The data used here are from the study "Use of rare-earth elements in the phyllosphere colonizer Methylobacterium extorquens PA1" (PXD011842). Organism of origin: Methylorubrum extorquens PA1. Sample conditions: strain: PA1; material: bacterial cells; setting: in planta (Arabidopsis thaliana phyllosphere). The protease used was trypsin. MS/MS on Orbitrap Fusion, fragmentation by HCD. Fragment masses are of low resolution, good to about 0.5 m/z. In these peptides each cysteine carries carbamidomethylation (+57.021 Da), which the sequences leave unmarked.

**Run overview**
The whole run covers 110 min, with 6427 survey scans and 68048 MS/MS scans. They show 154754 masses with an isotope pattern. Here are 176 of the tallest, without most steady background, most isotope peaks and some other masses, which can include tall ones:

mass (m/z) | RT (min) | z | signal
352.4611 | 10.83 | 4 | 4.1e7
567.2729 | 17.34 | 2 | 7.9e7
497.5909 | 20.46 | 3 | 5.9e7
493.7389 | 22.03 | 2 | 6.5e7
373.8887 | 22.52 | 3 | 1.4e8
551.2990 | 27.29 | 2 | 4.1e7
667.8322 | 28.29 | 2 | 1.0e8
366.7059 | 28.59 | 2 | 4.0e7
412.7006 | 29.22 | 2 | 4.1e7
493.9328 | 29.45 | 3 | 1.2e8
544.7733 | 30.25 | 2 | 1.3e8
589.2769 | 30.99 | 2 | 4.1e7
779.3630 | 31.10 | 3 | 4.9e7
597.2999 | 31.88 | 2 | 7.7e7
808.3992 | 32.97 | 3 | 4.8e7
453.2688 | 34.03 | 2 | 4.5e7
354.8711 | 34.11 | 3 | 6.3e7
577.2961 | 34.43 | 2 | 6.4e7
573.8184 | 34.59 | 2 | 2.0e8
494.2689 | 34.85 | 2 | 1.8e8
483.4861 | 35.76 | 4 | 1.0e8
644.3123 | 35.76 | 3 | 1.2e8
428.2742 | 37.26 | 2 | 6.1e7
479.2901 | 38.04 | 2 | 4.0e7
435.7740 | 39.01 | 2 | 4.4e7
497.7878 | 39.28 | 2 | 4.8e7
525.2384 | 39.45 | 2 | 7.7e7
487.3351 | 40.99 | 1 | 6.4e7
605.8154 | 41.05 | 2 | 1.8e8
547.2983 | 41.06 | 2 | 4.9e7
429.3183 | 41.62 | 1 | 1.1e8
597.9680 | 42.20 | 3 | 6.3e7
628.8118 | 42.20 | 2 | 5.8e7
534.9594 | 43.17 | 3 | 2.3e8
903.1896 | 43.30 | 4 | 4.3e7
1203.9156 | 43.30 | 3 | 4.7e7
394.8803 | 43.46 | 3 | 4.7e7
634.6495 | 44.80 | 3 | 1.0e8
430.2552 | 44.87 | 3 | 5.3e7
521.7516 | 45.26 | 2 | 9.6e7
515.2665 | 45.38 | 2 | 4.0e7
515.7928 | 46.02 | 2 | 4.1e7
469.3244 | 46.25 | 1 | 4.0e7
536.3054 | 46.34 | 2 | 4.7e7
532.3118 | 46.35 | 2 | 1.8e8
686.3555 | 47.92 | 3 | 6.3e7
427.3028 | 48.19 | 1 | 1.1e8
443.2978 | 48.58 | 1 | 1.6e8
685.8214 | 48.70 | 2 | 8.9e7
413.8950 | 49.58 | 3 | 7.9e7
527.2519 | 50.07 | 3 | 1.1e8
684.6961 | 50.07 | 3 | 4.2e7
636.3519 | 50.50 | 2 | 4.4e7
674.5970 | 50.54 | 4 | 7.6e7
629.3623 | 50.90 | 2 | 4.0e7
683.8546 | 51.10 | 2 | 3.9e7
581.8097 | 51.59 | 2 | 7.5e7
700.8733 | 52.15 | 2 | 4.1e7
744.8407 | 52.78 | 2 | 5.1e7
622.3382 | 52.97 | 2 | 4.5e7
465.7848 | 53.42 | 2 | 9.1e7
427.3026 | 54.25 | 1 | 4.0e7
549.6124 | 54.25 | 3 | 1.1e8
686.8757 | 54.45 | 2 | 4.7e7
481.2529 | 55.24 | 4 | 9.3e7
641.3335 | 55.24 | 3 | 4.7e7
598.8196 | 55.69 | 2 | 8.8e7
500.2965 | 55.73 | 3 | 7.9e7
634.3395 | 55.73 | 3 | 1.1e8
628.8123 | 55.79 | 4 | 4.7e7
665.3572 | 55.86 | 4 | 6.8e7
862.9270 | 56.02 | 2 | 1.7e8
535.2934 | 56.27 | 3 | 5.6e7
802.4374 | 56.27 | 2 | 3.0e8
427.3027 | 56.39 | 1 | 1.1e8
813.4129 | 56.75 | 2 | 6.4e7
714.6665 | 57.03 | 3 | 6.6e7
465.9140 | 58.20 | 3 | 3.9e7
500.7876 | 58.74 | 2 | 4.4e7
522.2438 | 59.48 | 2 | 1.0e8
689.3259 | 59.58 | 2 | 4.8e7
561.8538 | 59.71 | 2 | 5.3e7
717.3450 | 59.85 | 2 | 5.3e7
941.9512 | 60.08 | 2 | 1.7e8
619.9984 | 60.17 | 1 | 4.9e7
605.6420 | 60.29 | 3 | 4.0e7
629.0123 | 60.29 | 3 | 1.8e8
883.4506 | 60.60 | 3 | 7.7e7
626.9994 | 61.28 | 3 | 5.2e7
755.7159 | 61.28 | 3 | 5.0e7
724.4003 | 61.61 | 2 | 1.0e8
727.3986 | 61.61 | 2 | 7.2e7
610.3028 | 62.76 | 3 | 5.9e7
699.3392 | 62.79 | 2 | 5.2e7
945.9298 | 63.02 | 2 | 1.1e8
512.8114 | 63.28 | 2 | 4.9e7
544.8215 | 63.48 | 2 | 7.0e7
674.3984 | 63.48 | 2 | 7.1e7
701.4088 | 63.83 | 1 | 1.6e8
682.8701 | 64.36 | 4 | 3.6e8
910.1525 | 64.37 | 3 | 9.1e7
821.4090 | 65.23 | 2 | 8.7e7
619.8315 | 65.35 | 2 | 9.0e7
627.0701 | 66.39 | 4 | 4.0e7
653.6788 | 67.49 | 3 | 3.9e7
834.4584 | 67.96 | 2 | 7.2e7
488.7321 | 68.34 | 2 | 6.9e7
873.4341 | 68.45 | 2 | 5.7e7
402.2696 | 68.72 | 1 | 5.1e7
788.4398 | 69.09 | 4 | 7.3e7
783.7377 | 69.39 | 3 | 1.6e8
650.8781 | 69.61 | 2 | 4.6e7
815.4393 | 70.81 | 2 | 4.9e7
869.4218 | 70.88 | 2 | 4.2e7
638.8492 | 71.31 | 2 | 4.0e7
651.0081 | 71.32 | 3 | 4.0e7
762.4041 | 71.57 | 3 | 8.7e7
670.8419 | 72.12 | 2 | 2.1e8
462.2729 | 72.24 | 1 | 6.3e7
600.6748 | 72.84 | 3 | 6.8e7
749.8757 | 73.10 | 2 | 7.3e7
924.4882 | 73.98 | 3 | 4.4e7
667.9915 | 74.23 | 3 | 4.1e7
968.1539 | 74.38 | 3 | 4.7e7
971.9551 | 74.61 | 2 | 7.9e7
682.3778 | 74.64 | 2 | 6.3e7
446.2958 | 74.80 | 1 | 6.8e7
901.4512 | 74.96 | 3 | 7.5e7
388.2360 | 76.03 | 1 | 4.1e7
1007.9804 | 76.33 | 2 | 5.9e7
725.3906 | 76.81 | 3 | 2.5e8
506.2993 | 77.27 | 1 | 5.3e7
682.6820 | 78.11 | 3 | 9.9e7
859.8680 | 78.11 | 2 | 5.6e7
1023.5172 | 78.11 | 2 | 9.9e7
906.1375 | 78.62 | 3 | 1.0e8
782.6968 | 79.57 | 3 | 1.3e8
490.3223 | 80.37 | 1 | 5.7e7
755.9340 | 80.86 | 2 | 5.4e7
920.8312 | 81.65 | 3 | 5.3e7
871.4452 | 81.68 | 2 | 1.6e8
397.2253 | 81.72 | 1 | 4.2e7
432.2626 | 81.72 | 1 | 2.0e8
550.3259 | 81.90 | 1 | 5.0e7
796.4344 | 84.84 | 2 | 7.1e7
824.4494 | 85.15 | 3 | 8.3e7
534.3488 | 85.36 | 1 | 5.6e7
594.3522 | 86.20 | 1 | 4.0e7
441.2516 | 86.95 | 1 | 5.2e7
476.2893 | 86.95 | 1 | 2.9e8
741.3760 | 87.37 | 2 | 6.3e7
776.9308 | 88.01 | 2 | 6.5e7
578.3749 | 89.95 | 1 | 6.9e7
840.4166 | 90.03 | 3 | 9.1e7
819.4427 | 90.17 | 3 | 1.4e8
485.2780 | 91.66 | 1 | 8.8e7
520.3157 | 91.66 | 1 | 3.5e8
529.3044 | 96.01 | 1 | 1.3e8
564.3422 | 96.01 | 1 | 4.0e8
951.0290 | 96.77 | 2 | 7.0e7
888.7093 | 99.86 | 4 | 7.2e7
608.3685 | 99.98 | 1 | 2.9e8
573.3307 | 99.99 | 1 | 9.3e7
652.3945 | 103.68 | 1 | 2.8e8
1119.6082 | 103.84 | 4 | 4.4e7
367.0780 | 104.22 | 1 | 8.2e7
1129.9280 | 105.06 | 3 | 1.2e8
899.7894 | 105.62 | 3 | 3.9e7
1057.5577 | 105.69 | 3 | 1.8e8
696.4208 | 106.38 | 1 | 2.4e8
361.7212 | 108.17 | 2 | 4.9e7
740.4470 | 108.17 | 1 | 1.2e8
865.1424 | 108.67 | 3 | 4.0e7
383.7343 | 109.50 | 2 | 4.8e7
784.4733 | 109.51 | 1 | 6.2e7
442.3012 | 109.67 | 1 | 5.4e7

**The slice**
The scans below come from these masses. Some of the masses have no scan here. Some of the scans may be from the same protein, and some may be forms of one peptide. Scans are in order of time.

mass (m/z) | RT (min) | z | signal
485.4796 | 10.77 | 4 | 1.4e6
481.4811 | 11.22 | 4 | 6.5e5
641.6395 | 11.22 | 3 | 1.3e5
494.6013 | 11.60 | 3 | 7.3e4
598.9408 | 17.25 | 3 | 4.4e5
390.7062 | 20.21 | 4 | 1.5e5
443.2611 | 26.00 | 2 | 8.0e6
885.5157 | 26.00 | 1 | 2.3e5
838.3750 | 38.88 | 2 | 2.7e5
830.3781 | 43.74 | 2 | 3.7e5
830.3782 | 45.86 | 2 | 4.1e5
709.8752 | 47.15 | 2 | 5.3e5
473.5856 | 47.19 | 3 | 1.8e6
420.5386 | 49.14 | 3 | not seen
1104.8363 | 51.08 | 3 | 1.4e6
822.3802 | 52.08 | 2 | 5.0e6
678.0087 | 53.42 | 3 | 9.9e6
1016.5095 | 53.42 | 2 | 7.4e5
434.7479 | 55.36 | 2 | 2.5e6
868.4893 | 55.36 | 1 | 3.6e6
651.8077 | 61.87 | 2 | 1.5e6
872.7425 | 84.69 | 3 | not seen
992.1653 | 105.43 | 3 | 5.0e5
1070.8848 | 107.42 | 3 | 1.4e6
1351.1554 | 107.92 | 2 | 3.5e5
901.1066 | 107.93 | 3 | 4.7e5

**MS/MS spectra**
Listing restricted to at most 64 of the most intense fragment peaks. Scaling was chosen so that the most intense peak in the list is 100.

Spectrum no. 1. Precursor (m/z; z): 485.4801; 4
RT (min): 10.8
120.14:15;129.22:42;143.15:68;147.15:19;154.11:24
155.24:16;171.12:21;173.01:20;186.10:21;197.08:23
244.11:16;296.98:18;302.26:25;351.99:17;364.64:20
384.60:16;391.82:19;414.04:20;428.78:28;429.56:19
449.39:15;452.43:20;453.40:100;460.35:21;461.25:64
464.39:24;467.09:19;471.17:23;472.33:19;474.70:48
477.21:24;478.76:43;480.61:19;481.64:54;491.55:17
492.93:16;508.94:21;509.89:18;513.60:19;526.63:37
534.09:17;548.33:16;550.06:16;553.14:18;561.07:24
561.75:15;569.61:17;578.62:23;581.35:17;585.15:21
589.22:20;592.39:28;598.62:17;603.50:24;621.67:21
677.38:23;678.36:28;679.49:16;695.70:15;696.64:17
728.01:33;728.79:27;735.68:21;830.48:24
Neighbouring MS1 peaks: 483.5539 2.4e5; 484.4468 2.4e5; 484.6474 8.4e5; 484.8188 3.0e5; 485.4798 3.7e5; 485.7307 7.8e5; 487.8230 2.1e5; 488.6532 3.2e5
Labelled peaks:
mz,ion
147.15,y1+ +K
461.25,y4+ +DAK
677.38,y6+ +SE
453.40,y12+++
728.01,y13++ +P
171.12,b2+ +AV
129.22,y1-H2O+
678.36,b7-H2O+
143.15,a2+
Candidate: AVEANPNHGQPM[+15.9949]SEDAKK
Certainty: 0.98
Could also be: none close
Protein: Glutathione S-transferase N-terminal domain-containing protein (KEC54_17340, A0AAX3WDQ3, Methylorubrum extorquens)

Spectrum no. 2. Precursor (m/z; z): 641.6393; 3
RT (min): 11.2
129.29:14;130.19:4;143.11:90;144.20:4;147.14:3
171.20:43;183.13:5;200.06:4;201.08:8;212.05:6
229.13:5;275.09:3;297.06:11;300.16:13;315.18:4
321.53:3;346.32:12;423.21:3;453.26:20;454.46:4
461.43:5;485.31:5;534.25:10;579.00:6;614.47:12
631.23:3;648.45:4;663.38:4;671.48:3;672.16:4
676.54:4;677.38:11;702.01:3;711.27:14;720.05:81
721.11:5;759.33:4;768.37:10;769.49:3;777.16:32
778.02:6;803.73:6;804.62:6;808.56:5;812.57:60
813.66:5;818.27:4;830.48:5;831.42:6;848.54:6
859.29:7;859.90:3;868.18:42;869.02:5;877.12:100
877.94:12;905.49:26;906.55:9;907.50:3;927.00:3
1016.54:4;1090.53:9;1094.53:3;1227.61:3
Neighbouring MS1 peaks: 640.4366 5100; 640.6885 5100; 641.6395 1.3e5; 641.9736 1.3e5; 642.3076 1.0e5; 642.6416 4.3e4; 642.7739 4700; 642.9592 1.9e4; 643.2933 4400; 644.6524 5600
Relative to scan 1, this peptide measures about 16.00 Da lighter. Shared peaks include that scan's b2+, y1+, y4+ and y6+. Shifted by that mass, divided by the ion's charge: that scan's y13++ to 720.05.
Labelled peaks:
mz,ion
147.14,y1+ +K
346.32,y3+ +AK
461.43,y4+ +D
677.38,y6+ +SE
808.56,y7+ +M
905.49,y8+ +P
453.26,y8++
1090.53,y10+ +GQ
1227.61,y11+ +H
614.47,y11++
671.48,y12++ +N
720.05,y13++ +P
777.16,y14++ +N
812.57,y15++ +A
877.12,y16++ +E
171.20,b2+ +AV
300.16,b3+ +E
485.31,b5+ +AN
1016.54,y9-NH3+
868.18,y16-H2O++
143.11,a2+
129.29,y1-H2O+ or y2-H2O++
711.27,y13-NH3++ or y13-H2O++
906.55,y8+ isotope
Candidate: AVEANPNHGQPMSEDAKK
Certainty: 0.99
Could also be: none close
Protein: Glutathione S-transferase N-terminal domain-containing protein (KEC54_17340, A0AAX3WDQ3, Methylorubrum extorquens)

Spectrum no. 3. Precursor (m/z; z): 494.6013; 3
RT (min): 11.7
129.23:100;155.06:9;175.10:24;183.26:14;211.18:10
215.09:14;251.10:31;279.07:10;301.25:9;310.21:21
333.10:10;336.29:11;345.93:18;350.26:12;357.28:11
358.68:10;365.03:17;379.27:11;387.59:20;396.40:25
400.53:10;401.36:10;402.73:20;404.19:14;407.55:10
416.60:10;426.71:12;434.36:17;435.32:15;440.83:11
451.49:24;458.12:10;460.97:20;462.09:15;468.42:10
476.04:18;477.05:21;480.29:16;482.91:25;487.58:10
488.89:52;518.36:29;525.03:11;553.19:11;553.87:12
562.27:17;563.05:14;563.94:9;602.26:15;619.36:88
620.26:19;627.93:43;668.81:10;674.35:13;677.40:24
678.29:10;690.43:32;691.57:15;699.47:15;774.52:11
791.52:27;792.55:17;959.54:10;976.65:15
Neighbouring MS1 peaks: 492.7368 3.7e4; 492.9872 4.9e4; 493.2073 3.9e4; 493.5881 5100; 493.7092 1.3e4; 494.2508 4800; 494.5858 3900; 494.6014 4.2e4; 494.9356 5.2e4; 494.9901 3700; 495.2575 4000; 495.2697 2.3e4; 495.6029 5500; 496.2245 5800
Labelled peaks:
mz,ion
175.10,y1+ +R
404.19,y3+ +TK
518.36,y4+ +N
619.36,y5+ +T
310.21,y5++
690.43,y6+ +A
345.93,y6++
791.52,y7+ +T
396.40,y7++
976.65,y9+ +GQ
562.27,y10++ +F
627.93,y11++ +M
677.40,y12++ +V
482.91,b9++
959.54,y9-NH3+
211.18,b2-NH3+
620.26,y5+ isotope
691.57,y6+ isotope
792.55,y7+ isotope
Candidate: KVMFGQTATNTKR
Certainty: 0.99
Could also be: none close
Protein: Glutathione S-transferase N-terminal domain-containing protein (KEC54_17340, A0AAX3WDQ3, Methylorubrum extorquens)

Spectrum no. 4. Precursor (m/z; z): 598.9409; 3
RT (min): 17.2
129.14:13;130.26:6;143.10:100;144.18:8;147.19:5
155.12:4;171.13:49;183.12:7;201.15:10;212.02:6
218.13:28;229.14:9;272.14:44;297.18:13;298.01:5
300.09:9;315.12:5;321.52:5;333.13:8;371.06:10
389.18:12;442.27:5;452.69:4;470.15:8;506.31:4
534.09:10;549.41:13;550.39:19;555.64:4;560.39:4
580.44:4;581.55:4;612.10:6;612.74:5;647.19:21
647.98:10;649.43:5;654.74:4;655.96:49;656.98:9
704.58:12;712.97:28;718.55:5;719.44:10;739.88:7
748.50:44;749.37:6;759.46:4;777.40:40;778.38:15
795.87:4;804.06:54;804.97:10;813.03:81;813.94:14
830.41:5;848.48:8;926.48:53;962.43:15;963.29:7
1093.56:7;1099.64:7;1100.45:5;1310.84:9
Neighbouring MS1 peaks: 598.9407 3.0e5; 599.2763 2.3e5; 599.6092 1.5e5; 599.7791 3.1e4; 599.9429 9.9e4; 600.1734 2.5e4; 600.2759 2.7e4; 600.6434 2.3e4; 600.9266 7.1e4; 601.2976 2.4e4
Compared with scan 2, the neutral mass is about 128.10 Da lighter. Recurring here: that scan's b2+, b3+ and y1+. Shifted by that mass, divided by the ion's charge: scan 2's y3+ to 218.13 (y2+ here), y4+ to 333.13 (y3+ here), y8+ to 777.40 (y7+ here), y8++ to 389.18 (y7++ here), y10+ to 962.43 (y9+ here).
Labelled peaks:
mz,ion
147.19,y1+ +K
218.13,y2+ +A
333.13,y3+ +D
777.40,y7+
389.18,y7++
962.43,y9+ +GQ
1099.64,y10+ +H
550.39,y10++
655.96,y12++ +PN
712.97,y13++ +N
748.50,y14++ +A
813.03,y15++ +E
171.13,b2+ +AV
300.09,b3+ +E
371.06,b4+ +A
129.14,y1-H2O+
201.15,y2-NH3+
315.12,y3-H2O+
804.06,y15-H2O++
143.10,a2+
272.14,a3+
549.41,y5+ or b11-H2O++
778.38,y7+ isotope
963.29,y9+ isotope
1100.45,y10+ isotope
Candidate: AVEANPNHGQPMSEDAK
Certainty: 0.99
Could also be: none close
Protein: Glutathione S-transferase N-terminal domain-containing protein (KEC54_17340, A0AAX3WDQ3, Methylorubrum extorquens)

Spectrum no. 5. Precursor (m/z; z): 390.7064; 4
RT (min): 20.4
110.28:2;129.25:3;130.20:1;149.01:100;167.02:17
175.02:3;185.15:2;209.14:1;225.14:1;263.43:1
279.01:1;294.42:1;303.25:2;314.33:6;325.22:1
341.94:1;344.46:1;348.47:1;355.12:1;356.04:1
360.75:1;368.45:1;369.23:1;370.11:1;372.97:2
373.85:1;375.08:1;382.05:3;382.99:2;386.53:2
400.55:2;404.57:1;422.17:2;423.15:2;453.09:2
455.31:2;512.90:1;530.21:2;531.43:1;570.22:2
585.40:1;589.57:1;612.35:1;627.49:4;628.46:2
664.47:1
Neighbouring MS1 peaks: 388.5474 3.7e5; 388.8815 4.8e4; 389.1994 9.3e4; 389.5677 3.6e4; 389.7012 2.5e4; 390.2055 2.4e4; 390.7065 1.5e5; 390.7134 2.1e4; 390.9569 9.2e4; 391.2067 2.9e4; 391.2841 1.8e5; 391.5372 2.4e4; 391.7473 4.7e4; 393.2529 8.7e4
Labelled peaks:
mz,ion
175.02,y1+ +R
627.49,y5+
314.33,y5++
422.17,y10+++
149.01,b3++ +[-17.0265]-QGQ
453.09,b4+ +R
628.46,y5+ isotope
Candidate: [-17.0265]-QGQRLDDHPNLKR
Certainty: 0.90
Could also be: none close
Protein: Glutathione S-transferase N-terminal domain-containing protein (KEC54_17340, A0AAX3WDQ3, Methylorubrum extorquens)

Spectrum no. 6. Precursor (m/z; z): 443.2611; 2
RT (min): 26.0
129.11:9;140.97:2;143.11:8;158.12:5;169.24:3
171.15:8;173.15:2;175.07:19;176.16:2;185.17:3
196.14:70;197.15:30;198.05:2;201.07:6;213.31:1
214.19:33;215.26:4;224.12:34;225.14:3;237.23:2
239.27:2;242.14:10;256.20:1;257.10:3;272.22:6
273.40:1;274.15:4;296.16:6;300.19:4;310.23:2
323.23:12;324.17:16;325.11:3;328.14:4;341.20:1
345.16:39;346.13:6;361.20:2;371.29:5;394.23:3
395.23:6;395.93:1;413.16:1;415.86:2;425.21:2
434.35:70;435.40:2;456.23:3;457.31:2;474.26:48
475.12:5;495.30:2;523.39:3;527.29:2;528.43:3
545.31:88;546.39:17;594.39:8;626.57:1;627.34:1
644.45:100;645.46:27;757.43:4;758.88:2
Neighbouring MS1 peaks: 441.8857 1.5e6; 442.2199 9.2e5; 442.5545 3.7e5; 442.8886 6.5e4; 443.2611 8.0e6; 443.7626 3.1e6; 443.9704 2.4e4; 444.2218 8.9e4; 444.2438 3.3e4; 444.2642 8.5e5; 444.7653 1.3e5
Labelled peaks:
mz,ion
175.07,y1+ +R
274.15,y2+ +V
345.16,y3+ +A
474.26,y4+ +E
545.31,y5+ +A
644.45,y6+ +V
757.43,y7+ +I
242.14,b2+ +QI
158.12,y1-NH3+
257.10,y2-NH3+
328.14,y3-NH3+
456.23,y4-H2O+
224.12,b2-H2O+
323.23,b3-H2O+
324.17,b3-NH3+
394.23,b4-H2O+
395.23,b4-NH3+
523.39,b5-H2O+
594.39,b6-H2O+
214.19,a2+
434.35,parent-H2O++
475.12,y4+ isotope
546.39,y5+ isotope
645.46,y6+ isotope
Candidate: QIVAEAVR
Certainty: 0.99
Could also be: none close
Protein: Protein-export protein SecB (secB, A0A1S1P824, Methylorubrum extorquens)

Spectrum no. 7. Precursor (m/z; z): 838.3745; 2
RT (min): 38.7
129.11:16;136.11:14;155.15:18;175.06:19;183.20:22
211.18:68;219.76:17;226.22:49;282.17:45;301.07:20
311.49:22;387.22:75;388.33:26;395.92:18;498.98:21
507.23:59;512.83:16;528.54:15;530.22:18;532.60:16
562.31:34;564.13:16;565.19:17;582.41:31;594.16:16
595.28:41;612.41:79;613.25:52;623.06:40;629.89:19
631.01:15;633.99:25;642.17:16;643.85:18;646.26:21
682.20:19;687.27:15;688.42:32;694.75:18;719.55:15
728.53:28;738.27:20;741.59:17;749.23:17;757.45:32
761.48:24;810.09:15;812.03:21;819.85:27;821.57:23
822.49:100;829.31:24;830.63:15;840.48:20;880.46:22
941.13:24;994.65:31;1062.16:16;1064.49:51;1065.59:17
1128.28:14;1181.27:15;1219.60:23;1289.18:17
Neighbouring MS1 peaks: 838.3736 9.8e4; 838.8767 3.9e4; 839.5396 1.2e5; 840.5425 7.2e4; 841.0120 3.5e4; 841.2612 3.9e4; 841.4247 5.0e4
Labelled peaks:
mz,ion
387.22,y4+
612.41,y7+ +PGA
623.06,b5+
822.49,b7+ +AQ
1064.49,b10+ +GGQ
829.31,parent-H2O++
388.33,y4+ isotope
1065.59,b10+ isotope
Candidate: M[+15.9949]M[+15.9949]EAQAQGGQPGAPLAS
Certainty: 0.90
Could also be: none close
Protein: Protein-export protein SecB (secB, A0A1S1P824, Methylorubrum extorquens)

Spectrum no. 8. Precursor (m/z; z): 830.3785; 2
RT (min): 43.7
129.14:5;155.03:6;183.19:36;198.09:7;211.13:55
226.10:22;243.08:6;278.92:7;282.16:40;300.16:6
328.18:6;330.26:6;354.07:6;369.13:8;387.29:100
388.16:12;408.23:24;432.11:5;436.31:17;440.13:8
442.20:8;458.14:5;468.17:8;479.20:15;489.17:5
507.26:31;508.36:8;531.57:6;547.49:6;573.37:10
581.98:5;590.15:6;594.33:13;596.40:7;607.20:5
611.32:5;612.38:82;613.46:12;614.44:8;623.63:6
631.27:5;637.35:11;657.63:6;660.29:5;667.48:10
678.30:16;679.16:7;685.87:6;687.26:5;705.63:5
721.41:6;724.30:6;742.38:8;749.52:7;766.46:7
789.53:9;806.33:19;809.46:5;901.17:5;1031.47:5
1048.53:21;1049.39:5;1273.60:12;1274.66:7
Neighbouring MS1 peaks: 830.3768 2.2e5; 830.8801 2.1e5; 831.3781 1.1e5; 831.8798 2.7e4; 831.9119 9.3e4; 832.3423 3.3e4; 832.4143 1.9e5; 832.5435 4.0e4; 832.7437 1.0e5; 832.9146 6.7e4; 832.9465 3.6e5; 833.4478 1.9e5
Compared with scan 7, this peptide measures about 15.99 Da lighter. Recurring here: scan 7's y4+ and y7+. Shifted by that mass: scan 7's b5+ to 607.20, b7+ to 806.33, b10+ to 1048.53.
Labelled peaks:
mz,ion
387.29,y4+
612.38,y7+ +PGA
408.23,b3+ +MM[+15.9949]E
479.20,b4+ +A
607.20,b5+ +Q
678.30,b6+ +A
806.33,b7+ +Q
1048.53,b10+ +GGQ
1273.60,b13+ +PGA
594.33,y7-H2O+
590.15,b5-NH3+
660.29,b6-H2O+
1031.47,b10-NH3+
388.16,y4+ isotope
613.46,y7+ isotope
679.16,b6+ isotope
1049.39,b10+ isotope
1274.66,b13+ isotope
Candidate: MM[+15.9949]EAQAQGGQPGAPLAS
Certainty: 0.65
Could also be: M[+15.9949]MEAQAQGGQPGAPLAS (0.30)
The peaks do not settle the modification site.
Protein: Protein-export protein SecB (secB, A0A1S1P824, Methylorubrum extorquens)

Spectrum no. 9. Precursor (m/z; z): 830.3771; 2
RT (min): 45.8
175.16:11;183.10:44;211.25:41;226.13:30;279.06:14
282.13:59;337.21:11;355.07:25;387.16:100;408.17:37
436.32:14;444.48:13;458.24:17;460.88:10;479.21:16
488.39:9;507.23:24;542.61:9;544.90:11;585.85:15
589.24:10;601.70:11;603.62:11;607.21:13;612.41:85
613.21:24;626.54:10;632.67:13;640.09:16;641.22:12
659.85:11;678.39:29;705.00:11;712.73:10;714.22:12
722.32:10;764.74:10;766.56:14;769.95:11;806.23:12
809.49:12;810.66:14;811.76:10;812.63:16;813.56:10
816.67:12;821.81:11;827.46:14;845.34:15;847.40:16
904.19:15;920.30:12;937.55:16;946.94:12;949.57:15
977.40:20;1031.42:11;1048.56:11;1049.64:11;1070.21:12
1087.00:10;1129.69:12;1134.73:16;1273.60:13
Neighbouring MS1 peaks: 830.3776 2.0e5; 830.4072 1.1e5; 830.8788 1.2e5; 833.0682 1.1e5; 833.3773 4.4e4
Against scan 7, the neutral mass is about 15.99 Da lighter. The peaks in common include that scan's y4+ and y7+. Moved by the same mass: scan 7's b5+ to 607.21, b7+ to 806.23, b10+ to 1048.56.
Labelled peaks:
mz,ion
387.16,y4+
458.24,y5+ +A
612.41,y7+ +PG
279.06,b2+ +MM[+15.9949]
408.17,b3+ +E
479.21,b4+ +A
607.21,b5+ +Q
678.39,b6+ +A
806.23,b7+ +Q
920.30,b9+ +GG
1048.56,b10+ +Q
1273.60,b13+ +PGA
589.24,b5-H2O+
845.34,b8-H2O+
1031.42,b10-NH3+
613.21,y7+ isotope
Candidate: MM[+15.9949]EAQAQGGQPGAPLAS
Certainty: 0.50
Could also be: M[+15.9949]MEAQAQGGQPGAPLAS (0.50)
The peaks do not settle the modification site.
Protein: Protein-export protein SecB (secB, A0A1S1P824, Methylorubrum extorquens)

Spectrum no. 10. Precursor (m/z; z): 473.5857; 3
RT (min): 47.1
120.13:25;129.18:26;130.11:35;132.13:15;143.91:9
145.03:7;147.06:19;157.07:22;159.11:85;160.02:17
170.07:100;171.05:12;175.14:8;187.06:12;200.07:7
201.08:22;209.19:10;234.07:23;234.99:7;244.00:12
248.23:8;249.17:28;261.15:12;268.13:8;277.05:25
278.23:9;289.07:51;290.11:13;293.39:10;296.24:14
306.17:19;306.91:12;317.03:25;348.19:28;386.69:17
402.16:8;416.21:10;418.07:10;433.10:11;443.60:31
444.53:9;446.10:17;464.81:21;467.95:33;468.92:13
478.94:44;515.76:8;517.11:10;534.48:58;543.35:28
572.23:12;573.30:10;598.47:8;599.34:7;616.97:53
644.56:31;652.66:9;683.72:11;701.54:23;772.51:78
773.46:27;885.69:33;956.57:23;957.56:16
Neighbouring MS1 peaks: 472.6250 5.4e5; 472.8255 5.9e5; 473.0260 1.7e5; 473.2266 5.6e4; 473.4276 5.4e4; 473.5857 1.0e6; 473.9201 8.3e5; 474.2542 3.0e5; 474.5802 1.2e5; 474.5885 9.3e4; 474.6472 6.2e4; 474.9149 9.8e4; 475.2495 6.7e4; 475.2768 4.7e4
Labelled peaks:
mz,ion
147.06,y1+ +K
248.23,y2+ +T
416.21,y4+ +PA
701.54,y6+ +ER
772.51,y7+ +A
885.69,y8+ +I
443.60,y8++
296.24,y8+++
956.57,y9+ +A
478.94,y9++
543.35,y10++ +E
616.97,y11++ +F
534.48,b4+
129.18,y1-H2O+
467.95,parent-H2O+++
120.13,imm F
159.11,imm W
773.46,y7+ isotope
957.56,y9+ isotope
Candidate: WFEAIAERPATK
Certainty: 0.99
Could also be: none close
Protein: Glutathione S-transferase N-terminal domain-containing protein (KEC54_17340, A0AAX3WDQ3, Methylorubrum extorquens)

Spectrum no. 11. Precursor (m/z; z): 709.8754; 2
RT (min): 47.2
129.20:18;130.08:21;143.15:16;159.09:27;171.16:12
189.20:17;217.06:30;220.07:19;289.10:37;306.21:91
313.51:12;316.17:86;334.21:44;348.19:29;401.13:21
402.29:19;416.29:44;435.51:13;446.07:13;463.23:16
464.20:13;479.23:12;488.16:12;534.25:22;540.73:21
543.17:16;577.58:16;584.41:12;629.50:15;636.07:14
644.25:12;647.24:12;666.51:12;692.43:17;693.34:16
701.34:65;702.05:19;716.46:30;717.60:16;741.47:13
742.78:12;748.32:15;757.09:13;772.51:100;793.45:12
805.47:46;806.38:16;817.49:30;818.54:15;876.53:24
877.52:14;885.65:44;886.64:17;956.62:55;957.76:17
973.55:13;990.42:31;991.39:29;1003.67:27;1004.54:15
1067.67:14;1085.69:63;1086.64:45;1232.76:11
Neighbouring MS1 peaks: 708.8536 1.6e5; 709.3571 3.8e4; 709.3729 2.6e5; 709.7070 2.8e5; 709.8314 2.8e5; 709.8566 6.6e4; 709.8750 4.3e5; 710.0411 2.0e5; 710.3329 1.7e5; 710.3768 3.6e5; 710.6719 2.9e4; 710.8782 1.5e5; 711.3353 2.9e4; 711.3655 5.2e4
Same neutral mass as scan 10, in a different charge state and at about the same time. The peaks in common include that scan's b4+, y4+, y7+, y8+ and y9+.
Labelled peaks:
mz,ion
416.29,y4+
772.51,y7+ +AER
885.65,y8+ +I
956.62,y9+ +A
1085.69,y10+ +E
1232.76,y11+ +F
334.21,b2+ +WF
463.23,b3+ +E
534.25,b4+ +A
647.24,b5+ +I
1003.67,b8+ +AER
129.20,y1-H2O+
1067.67,y10-H2O+
316.17,b2-H2O+
306.21,a2+
886.64,y8+ isotope
957.76,y9+ isotope
1004.54,b8+ isotope
1086.64,y10+ isotope
Candidate: WFEAIAERPATK
Certainty: 0.99
Could also be: none close
Protein: Glutathione S-transferase N-terminal domain-containing protein (KEC54_17340, A0AAX3WDQ3, Methylorubrum extorquens)

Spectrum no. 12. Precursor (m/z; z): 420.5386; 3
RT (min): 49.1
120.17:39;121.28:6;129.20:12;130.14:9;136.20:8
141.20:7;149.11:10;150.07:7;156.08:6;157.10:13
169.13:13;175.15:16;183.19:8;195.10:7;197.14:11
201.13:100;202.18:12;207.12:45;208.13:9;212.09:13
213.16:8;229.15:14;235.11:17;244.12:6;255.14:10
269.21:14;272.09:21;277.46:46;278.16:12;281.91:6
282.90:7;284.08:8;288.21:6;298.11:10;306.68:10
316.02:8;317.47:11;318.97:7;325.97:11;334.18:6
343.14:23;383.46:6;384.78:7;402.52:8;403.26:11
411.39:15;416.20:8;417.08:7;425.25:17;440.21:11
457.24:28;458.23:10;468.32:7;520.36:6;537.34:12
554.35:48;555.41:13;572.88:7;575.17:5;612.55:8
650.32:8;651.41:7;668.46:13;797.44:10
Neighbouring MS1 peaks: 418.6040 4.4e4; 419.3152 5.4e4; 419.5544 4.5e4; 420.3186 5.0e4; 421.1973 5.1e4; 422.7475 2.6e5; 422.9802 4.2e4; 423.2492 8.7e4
Labelled peaks:
mz,ion
175.15,y1+ +R
272.09,y2+ +P
343.14,y3+ +A
457.24,y4+ +N
554.35,y5+ +P
277.46,y5++
668.46,y6+ +N
797.44,y7+ +E
572.88,y10++ +LSF
229.15,b2+ +DL
157.10,y1-H2O+
255.14,y2-NH3+
440.21,y4-NH3+
537.34,y5-NH3+
201.13,a2+
288.21,a3+
120.17,imm F
458.23,y4+ isotope
555.41,y5+ isotope
Candidate: DLSFENPNAPR
Certainty: 0.99
Could also be: none close
Protein: Protein-export protein SecB (secB, A0A1S1P824, Methylorubrum extorquens)

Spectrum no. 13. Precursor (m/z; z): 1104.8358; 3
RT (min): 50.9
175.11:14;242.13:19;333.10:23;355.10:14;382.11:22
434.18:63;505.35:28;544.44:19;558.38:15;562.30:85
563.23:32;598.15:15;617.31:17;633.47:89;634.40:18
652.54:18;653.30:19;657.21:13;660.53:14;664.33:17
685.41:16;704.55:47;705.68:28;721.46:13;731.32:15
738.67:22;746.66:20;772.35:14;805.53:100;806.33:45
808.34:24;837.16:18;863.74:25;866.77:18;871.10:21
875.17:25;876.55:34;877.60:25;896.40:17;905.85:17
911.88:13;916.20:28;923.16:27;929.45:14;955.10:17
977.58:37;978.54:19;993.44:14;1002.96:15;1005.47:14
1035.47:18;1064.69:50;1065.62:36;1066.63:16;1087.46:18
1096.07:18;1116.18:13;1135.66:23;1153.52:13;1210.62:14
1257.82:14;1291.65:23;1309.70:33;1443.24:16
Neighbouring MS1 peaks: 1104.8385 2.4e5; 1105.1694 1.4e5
Labelled peaks: -
Candidate: unassigned

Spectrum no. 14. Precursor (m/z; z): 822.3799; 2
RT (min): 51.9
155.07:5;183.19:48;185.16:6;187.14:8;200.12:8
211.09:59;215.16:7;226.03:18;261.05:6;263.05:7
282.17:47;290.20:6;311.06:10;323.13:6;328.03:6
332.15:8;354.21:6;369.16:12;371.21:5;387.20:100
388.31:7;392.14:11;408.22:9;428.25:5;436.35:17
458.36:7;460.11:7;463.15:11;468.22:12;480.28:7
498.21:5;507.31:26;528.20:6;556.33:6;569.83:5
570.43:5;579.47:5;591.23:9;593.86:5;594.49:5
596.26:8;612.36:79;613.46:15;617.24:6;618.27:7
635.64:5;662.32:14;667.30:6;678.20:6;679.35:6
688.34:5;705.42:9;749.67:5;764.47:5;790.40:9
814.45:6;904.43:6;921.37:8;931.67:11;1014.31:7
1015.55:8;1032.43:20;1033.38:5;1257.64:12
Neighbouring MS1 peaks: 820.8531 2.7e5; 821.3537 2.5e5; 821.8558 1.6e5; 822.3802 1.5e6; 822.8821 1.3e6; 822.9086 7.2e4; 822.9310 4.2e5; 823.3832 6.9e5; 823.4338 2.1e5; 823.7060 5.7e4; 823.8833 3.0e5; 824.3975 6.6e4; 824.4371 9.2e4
Against scan 7, this peptide measures about 31.99 Da lighter. Recurring here: scan 7's y4+ and y7+. Shifted by that mass: scan 7's b5+ to 591.23, b7+ to 790.40, b10+ to 1032.43.
Labelled peaks:
mz,ion
290.20,y3+ +LAS
387.20,y4+ +P
458.36,y5+ +A
612.36,y7+ +PG
263.05,b2+ +MM
392.14,b3+ +E
463.15,b4+ +A
591.23,b5+ +Q
662.32,b6+ +A
790.40,b7+ +Q
904.43,b9+ +GG
1032.43,b10+ +Q
1257.64,b13+ +PGA
369.16,y4-H2O+
1015.55,b10-NH3+
388.31,y4+ isotope
613.46,y7+ isotope
1033.38,b10+ isotope
Candidate: MMEAQAQGGQPGAPLAS
Certainty: 0.99
Could also be: none close
Protein: Protein-export protein SecB (secB, A0A1S1P824, Methylorubrum extorquens)

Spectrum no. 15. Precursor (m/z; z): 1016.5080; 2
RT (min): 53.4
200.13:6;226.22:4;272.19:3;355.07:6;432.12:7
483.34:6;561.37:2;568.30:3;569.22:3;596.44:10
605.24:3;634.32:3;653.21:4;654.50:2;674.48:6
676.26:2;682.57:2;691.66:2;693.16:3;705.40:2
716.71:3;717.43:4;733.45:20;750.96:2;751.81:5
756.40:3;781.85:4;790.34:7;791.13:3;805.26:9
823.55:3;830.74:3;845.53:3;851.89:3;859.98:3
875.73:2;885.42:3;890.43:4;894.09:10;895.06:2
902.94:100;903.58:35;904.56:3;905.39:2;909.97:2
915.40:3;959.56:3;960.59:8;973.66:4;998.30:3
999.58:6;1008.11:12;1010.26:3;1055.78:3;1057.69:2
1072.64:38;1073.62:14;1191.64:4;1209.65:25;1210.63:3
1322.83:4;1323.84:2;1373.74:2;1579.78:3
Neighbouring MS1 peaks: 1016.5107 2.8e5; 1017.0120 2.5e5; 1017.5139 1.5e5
Labelled peaks:
mz,ion
272.19,y2+ +PR
432.12,y3+ +C
561.37,y4+ +E
674.48,y5+ +I
805.26,y6+ +M
1072.64,y9+ +PAV
1209.65,y10+ +H
1322.83,y11+ +I
1579.78,y13+ +EQ
902.94,y15++ +PQ
959.56,y16++ +I
823.55,b7+
960.59,b8+ +H
1057.69,b9+ +P
1191.64,y10-H2O+
596.44,y10-H2O++
894.09,y15-H2O++
200.13,a2+
682.57,a6+
1073.62,y9+ isotope
1323.84,y11+ isotope
Candidate: NIPQEQIHPAVMIECPR
Certainty: 0.99
Could also be: none close
Protein: Protein-export protein SecB (secB, A0A1S1P824, Methylorubrum extorquens)

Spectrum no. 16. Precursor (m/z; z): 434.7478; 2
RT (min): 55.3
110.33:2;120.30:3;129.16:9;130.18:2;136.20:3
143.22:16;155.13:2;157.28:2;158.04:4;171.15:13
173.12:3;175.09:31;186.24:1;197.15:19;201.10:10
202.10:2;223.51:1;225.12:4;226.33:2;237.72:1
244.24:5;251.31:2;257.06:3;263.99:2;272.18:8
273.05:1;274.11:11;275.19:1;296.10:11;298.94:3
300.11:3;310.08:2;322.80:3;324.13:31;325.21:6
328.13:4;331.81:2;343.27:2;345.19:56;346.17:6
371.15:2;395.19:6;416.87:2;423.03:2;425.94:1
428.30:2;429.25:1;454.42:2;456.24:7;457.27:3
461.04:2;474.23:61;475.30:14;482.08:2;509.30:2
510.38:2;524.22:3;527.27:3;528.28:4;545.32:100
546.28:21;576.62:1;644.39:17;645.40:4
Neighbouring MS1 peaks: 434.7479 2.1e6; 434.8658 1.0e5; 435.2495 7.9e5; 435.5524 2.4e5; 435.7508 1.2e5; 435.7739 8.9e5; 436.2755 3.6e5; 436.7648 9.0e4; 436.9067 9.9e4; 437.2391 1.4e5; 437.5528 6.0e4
Compared with scan 6, this peptide measures about 17.03 Da lighter. Shared peaks include scan 6's y1+, y2+, y3+, y4+, y5+ and y6+. Shifted by that mass: that scan's b2+ to 225.12.
Labelled peaks:
mz,ion
175.09,y1+ +R
274.11,y2+ +V
345.19,y3+ +A
474.23,y4+ +E
545.32,y5+ +A
644.39,y6+ +V
322.80,y6++
225.12,b2+ +[-17.0265]-QI
324.13,b3+ +V
395.19,b4+ +A
524.22,b5+ +E
158.04,y1-NH3+
257.06,y2-NH3+
328.13,y3-NH3+
456.24,y4-H2O+
527.27,y5-H2O+
528.28,y5-NH3+
197.15,a2+
296.10,a3+
475.30,y4+ isotope
546.28,y5+ isotope
645.40,y6+ isotope
Candidate: [-17.0265]-QIVAEAVR
Certainty: 0.99
Could also be: none close
Protein: Protein-export protein SecB (secB, A0A1S1P824, Methylorubrum extorquens)

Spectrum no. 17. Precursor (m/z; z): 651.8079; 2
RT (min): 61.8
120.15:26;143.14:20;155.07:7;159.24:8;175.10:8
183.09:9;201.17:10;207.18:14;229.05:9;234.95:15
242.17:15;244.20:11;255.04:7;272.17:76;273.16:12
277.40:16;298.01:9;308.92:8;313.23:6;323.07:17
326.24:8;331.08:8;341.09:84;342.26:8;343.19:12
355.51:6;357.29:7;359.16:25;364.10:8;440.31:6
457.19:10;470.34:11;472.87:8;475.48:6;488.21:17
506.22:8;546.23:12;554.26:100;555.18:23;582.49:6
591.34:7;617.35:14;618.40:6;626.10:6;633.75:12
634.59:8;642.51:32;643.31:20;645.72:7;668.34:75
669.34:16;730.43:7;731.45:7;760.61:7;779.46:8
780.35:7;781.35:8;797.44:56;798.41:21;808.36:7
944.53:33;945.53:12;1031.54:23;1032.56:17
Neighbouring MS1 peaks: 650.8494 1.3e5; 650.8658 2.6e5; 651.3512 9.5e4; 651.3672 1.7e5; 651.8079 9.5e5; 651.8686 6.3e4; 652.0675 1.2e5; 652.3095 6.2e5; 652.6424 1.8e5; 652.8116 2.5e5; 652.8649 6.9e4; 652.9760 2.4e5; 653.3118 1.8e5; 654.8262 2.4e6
Compared with scan 12, this peptide measures about 43.01 Da heavier. Recurring here: that scan's y1+, y3+, y4+, y5+, y6+ and y7+.
Labelled peaks:
mz,ion
175.10,y1+ +R
343.19,y3+ +AP
457.19,y4+ +N
554.26,y5+ +P
668.34,y6+ +N
797.44,y7+ +E
944.53,y8+ +F
472.87,y8++
1031.54,y9+ +S
159.24,b1+ +[+43.0058]-D
359.16,b3+ +LS
506.22,b4+ +F
326.24,y3-NH3+
440.31,y4-NH3+
779.46,y7-H2O+
341.09,b3-H2O+
488.21,b4-H2O+
617.35,b5-H2O+
244.20,a2+
331.08,a3+
272.17,y2+ or b2+
642.51,parent-H2O++
120.15,imm F
555.18,y5+ isotope
618.40,b5-H2O+ isotope
669.34,y6+ isotope
798.41,y7+ isotope
945.53,y8+ isotope
1032.56,y9+ isotope
Candidate: [+43.0058]-DLSFENPNAPR
Certainty: 0.90
Could also be: none close
Protein: Protein-export protein SecB (secB, A0A1S1P824, Methylorubrum extorquens)

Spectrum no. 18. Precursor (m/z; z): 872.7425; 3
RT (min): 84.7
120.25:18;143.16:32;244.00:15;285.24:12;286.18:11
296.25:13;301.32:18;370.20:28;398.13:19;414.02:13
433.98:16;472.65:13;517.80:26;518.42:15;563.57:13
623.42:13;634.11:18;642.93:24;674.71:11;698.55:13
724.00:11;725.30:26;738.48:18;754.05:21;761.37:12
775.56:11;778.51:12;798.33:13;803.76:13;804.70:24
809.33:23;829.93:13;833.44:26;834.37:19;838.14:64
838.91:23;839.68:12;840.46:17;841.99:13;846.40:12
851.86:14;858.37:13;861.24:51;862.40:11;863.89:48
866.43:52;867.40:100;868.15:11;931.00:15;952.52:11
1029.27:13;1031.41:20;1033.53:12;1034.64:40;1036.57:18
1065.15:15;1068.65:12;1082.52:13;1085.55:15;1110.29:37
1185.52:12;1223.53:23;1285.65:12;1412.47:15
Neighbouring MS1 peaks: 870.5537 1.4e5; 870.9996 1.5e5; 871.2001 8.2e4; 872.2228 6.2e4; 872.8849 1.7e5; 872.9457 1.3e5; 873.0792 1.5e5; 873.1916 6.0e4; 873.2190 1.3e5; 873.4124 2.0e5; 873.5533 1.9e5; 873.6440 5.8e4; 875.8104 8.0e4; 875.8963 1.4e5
Labelled peaks:
mz,ion
623.42,y5+
738.48,y6+ +D
809.33,y7+ +A
1034.64,y9+ +PQ
517.80,y9++
1036.57,y17++
1110.29,y18++ +F
1223.53,y21++ +GGI
285.24,b4+
398.13,b5+ +I
840.46,b15++
725.30,b13-H2O++
931.00,b17-H2O++
143.16,a2+
120.25,imm F
Candidate: GIGGIFYDYHWTGDPQADLAYTR
Certainty: 0.90
Could also be: none close
Protein: coproporphyrinogen oxidase (hemF, A0AAX3WGN5, Methylorubrum extorquens)

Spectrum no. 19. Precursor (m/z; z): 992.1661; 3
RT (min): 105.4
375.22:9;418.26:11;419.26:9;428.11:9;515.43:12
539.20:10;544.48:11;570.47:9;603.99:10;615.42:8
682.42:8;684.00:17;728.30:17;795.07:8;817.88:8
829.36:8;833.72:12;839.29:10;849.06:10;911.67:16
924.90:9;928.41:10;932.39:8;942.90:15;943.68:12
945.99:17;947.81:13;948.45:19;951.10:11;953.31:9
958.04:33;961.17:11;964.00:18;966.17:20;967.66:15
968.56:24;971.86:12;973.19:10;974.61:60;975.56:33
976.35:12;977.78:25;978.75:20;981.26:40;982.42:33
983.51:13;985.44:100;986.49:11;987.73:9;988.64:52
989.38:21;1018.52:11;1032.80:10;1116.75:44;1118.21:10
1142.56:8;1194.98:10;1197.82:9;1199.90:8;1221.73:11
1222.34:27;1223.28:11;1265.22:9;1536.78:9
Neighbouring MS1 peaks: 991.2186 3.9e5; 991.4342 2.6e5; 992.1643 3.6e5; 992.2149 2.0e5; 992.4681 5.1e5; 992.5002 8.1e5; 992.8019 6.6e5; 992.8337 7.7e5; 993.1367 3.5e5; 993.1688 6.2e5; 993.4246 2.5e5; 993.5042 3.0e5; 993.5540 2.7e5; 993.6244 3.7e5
Labelled peaks:
mz,ion
1536.78,y14+
1116.75,y21++
1221.73,y23++ +PL
1265.22,y24++ +S
375.22,b4+
428.11,b5-H2O+
Candidate: SDATASPLPSPDDLAALKSEAGAWFSTLR
Certainty: 0.90
Could also be: none close
Protein: coproporphyrinogen oxidase (hemF, A0AAX3WGN5, Methylorubrum extorquens)

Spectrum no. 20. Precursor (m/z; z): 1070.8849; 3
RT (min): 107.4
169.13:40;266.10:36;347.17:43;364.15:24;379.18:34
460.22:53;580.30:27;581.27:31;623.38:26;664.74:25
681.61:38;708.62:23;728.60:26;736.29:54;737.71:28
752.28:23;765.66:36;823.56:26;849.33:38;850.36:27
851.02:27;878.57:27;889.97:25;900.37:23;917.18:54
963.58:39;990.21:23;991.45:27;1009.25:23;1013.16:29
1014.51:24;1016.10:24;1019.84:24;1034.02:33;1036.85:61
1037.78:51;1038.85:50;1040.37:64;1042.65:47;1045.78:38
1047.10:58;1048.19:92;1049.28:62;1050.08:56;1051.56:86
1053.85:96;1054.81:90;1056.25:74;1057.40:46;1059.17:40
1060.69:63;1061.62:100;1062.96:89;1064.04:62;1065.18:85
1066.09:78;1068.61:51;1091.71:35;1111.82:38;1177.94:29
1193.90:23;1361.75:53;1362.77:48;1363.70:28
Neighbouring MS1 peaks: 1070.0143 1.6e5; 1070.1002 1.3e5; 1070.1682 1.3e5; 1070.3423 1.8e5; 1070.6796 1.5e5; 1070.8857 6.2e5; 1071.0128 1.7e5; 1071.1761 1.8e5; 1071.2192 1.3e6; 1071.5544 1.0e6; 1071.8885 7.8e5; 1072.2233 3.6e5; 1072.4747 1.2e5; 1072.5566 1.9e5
Labelled peaks:
mz,ion
347.17,y3+ +AEK
460.22,y4+ +L
623.38,y5+ +Y
736.29,y6+ +L
849.33,y7+ +L
1177.94,y11+
1061.62,b10+
1361.75,b14+
681.61,b14++
1065.18,parent-H2O+++
1362.77,b14+ isotope
Candidate: MPAIVDHEPADGGAPVSLFESGAILLYLAEK
Certainty: 0.90
Could also be: none close
Protein: Glutathione S-transferase N-terminal domain-containing protein (KEC54_17340, A0AAX3WDQ3, Methylorubrum extorquens)

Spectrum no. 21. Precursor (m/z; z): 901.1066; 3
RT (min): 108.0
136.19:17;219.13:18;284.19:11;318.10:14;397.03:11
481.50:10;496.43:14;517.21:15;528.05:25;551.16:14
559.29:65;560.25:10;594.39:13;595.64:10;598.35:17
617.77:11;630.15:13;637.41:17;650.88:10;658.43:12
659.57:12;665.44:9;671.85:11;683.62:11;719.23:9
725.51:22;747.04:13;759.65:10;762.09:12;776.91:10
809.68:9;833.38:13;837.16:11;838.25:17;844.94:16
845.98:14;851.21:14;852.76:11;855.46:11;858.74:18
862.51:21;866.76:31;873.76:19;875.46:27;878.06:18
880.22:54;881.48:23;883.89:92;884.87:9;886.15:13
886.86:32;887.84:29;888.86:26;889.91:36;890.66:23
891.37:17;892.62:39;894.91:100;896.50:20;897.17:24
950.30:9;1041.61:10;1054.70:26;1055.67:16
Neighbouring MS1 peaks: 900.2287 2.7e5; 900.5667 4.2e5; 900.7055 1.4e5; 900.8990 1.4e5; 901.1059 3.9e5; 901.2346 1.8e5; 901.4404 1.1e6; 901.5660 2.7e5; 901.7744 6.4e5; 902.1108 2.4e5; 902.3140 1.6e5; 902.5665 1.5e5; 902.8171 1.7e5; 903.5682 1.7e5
Labelled peaks:
mz,ion
559.29,y4+
658.43,y5+ +V
1054.70,y8+ +PWI
528.05,y8++
219.13,b2+ +AF
318.10,b3+ +V
517.21,b6+ +AGA
896.50,b9+ +DYT
598.35,b12++ +IAD
136.19,imm Y
560.25,y4+ isotope
1055.67,y8+ isotope
Candidate: AFVAGADYTIADMASYPWIVPWEK
Certainty: 0.90
Could also be: none close
Protein: Glutathione S-transferase N-terminal domain-containing protein (KEC54_17340, A0AAX3WDQ3, Methylorubrum extorquens)

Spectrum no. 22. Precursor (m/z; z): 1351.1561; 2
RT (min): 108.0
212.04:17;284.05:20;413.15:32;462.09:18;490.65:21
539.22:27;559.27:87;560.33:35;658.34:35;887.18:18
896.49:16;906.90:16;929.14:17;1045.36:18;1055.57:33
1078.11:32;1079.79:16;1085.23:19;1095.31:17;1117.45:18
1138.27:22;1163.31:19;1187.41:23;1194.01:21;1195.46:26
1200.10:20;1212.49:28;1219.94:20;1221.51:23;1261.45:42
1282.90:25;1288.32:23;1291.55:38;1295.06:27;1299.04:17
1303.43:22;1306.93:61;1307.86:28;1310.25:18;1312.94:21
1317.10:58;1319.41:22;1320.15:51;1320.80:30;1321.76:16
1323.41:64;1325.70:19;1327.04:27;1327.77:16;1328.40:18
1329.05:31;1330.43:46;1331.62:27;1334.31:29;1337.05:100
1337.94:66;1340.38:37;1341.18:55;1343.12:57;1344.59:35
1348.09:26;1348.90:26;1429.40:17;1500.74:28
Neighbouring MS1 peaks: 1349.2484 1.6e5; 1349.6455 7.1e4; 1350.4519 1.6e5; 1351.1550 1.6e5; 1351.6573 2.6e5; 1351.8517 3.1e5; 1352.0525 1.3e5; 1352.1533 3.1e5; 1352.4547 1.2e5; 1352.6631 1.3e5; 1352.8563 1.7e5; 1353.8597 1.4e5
The same neutral mass as scan 21, in a different charge state and at about the same time. Shared peaks include that scan's b9+, y4+ and y5+.
Labelled peaks:
mz,ion
462.09,y3+ +WEK
559.27,y4+ +P
658.34,y5+ +V
896.49,b9+
1195.46,b12+ +IAD
1343.12,parent-NH3++
560.33,y4+ isotope
Candidate: AFVAGADYTIADMASYPWIVPWEK
Certainty: 0.90
Could also be: none close
Protein: Glutathione S-transferase N-terminal domain-containing protein (KEC54_17340, A0AAX3WDQ3, Methylorubrum extorquens)

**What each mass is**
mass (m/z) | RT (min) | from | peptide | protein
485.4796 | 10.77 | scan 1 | AVEANPNHGQPM[+15.9949]SEDAKK | Glutathione S-transferase N-terminal domain-containing protein (A0AAX3WDQ3)
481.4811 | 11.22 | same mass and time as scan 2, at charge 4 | AVEANPNHGQPMSEDAKK | Glutathione S-transferase N-terminal domain-containing protein (A0AAX3WDQ3)
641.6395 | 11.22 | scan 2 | AVEANPNHGQPMSEDAKK | Glutathione S-transferase N-terminal domain-containing protein (A0AAX3WDQ3)
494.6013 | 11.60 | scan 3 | KVMFGQTATNTKR | Glutathione S-transferase N-terminal domain-containing protein (A0AAX3WDQ3)
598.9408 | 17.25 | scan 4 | AVEANPNHGQPMSEDAK | Glutathione S-transferase N-terminal domain-containing protein (A0AAX3WDQ3)
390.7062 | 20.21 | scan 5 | [-17.0265]-QGQRLDDHPNLKR | Glutathione S-transferase N-terminal domain-containing protein (A0AAX3WDQ3)
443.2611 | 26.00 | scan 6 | QIVAEAVR | secB
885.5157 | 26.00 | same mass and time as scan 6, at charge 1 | QIVAEAVR | secB
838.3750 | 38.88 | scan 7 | M[+15.9949]M[+15.9949]EAQAQGGQPGAPLAS | secB
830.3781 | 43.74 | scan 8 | MM[+15.9949]EAQAQGGQPGAPLAS (site uncertain) | secB
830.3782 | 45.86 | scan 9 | MM[+15.9949]EAQAQGGQPGAPLAS (site uncertain) | secB
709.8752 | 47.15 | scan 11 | WFEAIAERPATK | Glutathione S-transferase N-terminal domain-containing protein (A0AAX3WDQ3)
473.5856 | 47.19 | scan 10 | WFEAIAERPATK | Glutathione S-transferase N-terminal domain-containing protein (A0AAX3WDQ3)
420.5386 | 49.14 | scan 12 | DLSFENPNAPR | secB
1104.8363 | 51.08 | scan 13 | unknown | -
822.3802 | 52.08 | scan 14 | MMEAQAQGGQPGAPLAS | secB
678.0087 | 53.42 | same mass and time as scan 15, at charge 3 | NIPQEQIHPAVMIECPR | secB
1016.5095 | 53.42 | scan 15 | NIPQEQIHPAVMIECPR | secB
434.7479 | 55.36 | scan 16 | [-17.0265]-QIVAEAVR | secB
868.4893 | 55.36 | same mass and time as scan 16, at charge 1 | [-17.0265]-QIVAEAVR | secB
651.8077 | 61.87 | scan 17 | [+43.0058]-DLSFENPNAPR | secB
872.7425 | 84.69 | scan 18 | GIGGIFYDYHWTGDPQADLAYTR | hemF
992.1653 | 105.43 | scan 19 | SDATASPLPSPDDLAALKSEAGAWFSTLR | hemF
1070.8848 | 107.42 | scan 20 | MPAIVDHEPADGGAPVSLFESGAILLYLAEK | Glutathione S-transferase N-terminal domain-containing protein (A0AAX3WDQ3)
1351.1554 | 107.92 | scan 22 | AFVAGADYTIADMASYPWIVPWEK | Glutathione S-transferase N-terminal domain-containing protein (A0AAX3WDQ3)
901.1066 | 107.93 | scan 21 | AFVAGADYTIADMASYPWIVPWEK | Glutathione S-transferase N-terminal domain-containing protein (A0AAX3WDQ3)

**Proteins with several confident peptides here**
- Scans 1, 2, 3, 4, 5, 10, 11, 20, 21 and 22: 7 peptides of Glutathione S-transferase N-terminal domain-containing protein (KEC54_17340, A0AAX3WDQ3, Methylorubrum extorquens). These scans cover residues 52-82, 152-200 and 206-235 of its 235 residues.
- Scans 6, 7, 8, 9, 12, 14, 15, 16 and 17: 4 peptides of Protein-export protein SecB (secB, A0A1S1P824, Methylorubrum extorquens). These scans cover residues 30-40, 99-115, 123-130 and 152-168 of its 168 residues.
- Scans 18 and 19: 2 peptides of coproporphyrinogen oxidase (hemF, A0AAX3WGN5, Methylorubrum extorquens). These scans cover residues 2-30 and 213-235 of its 307 residues.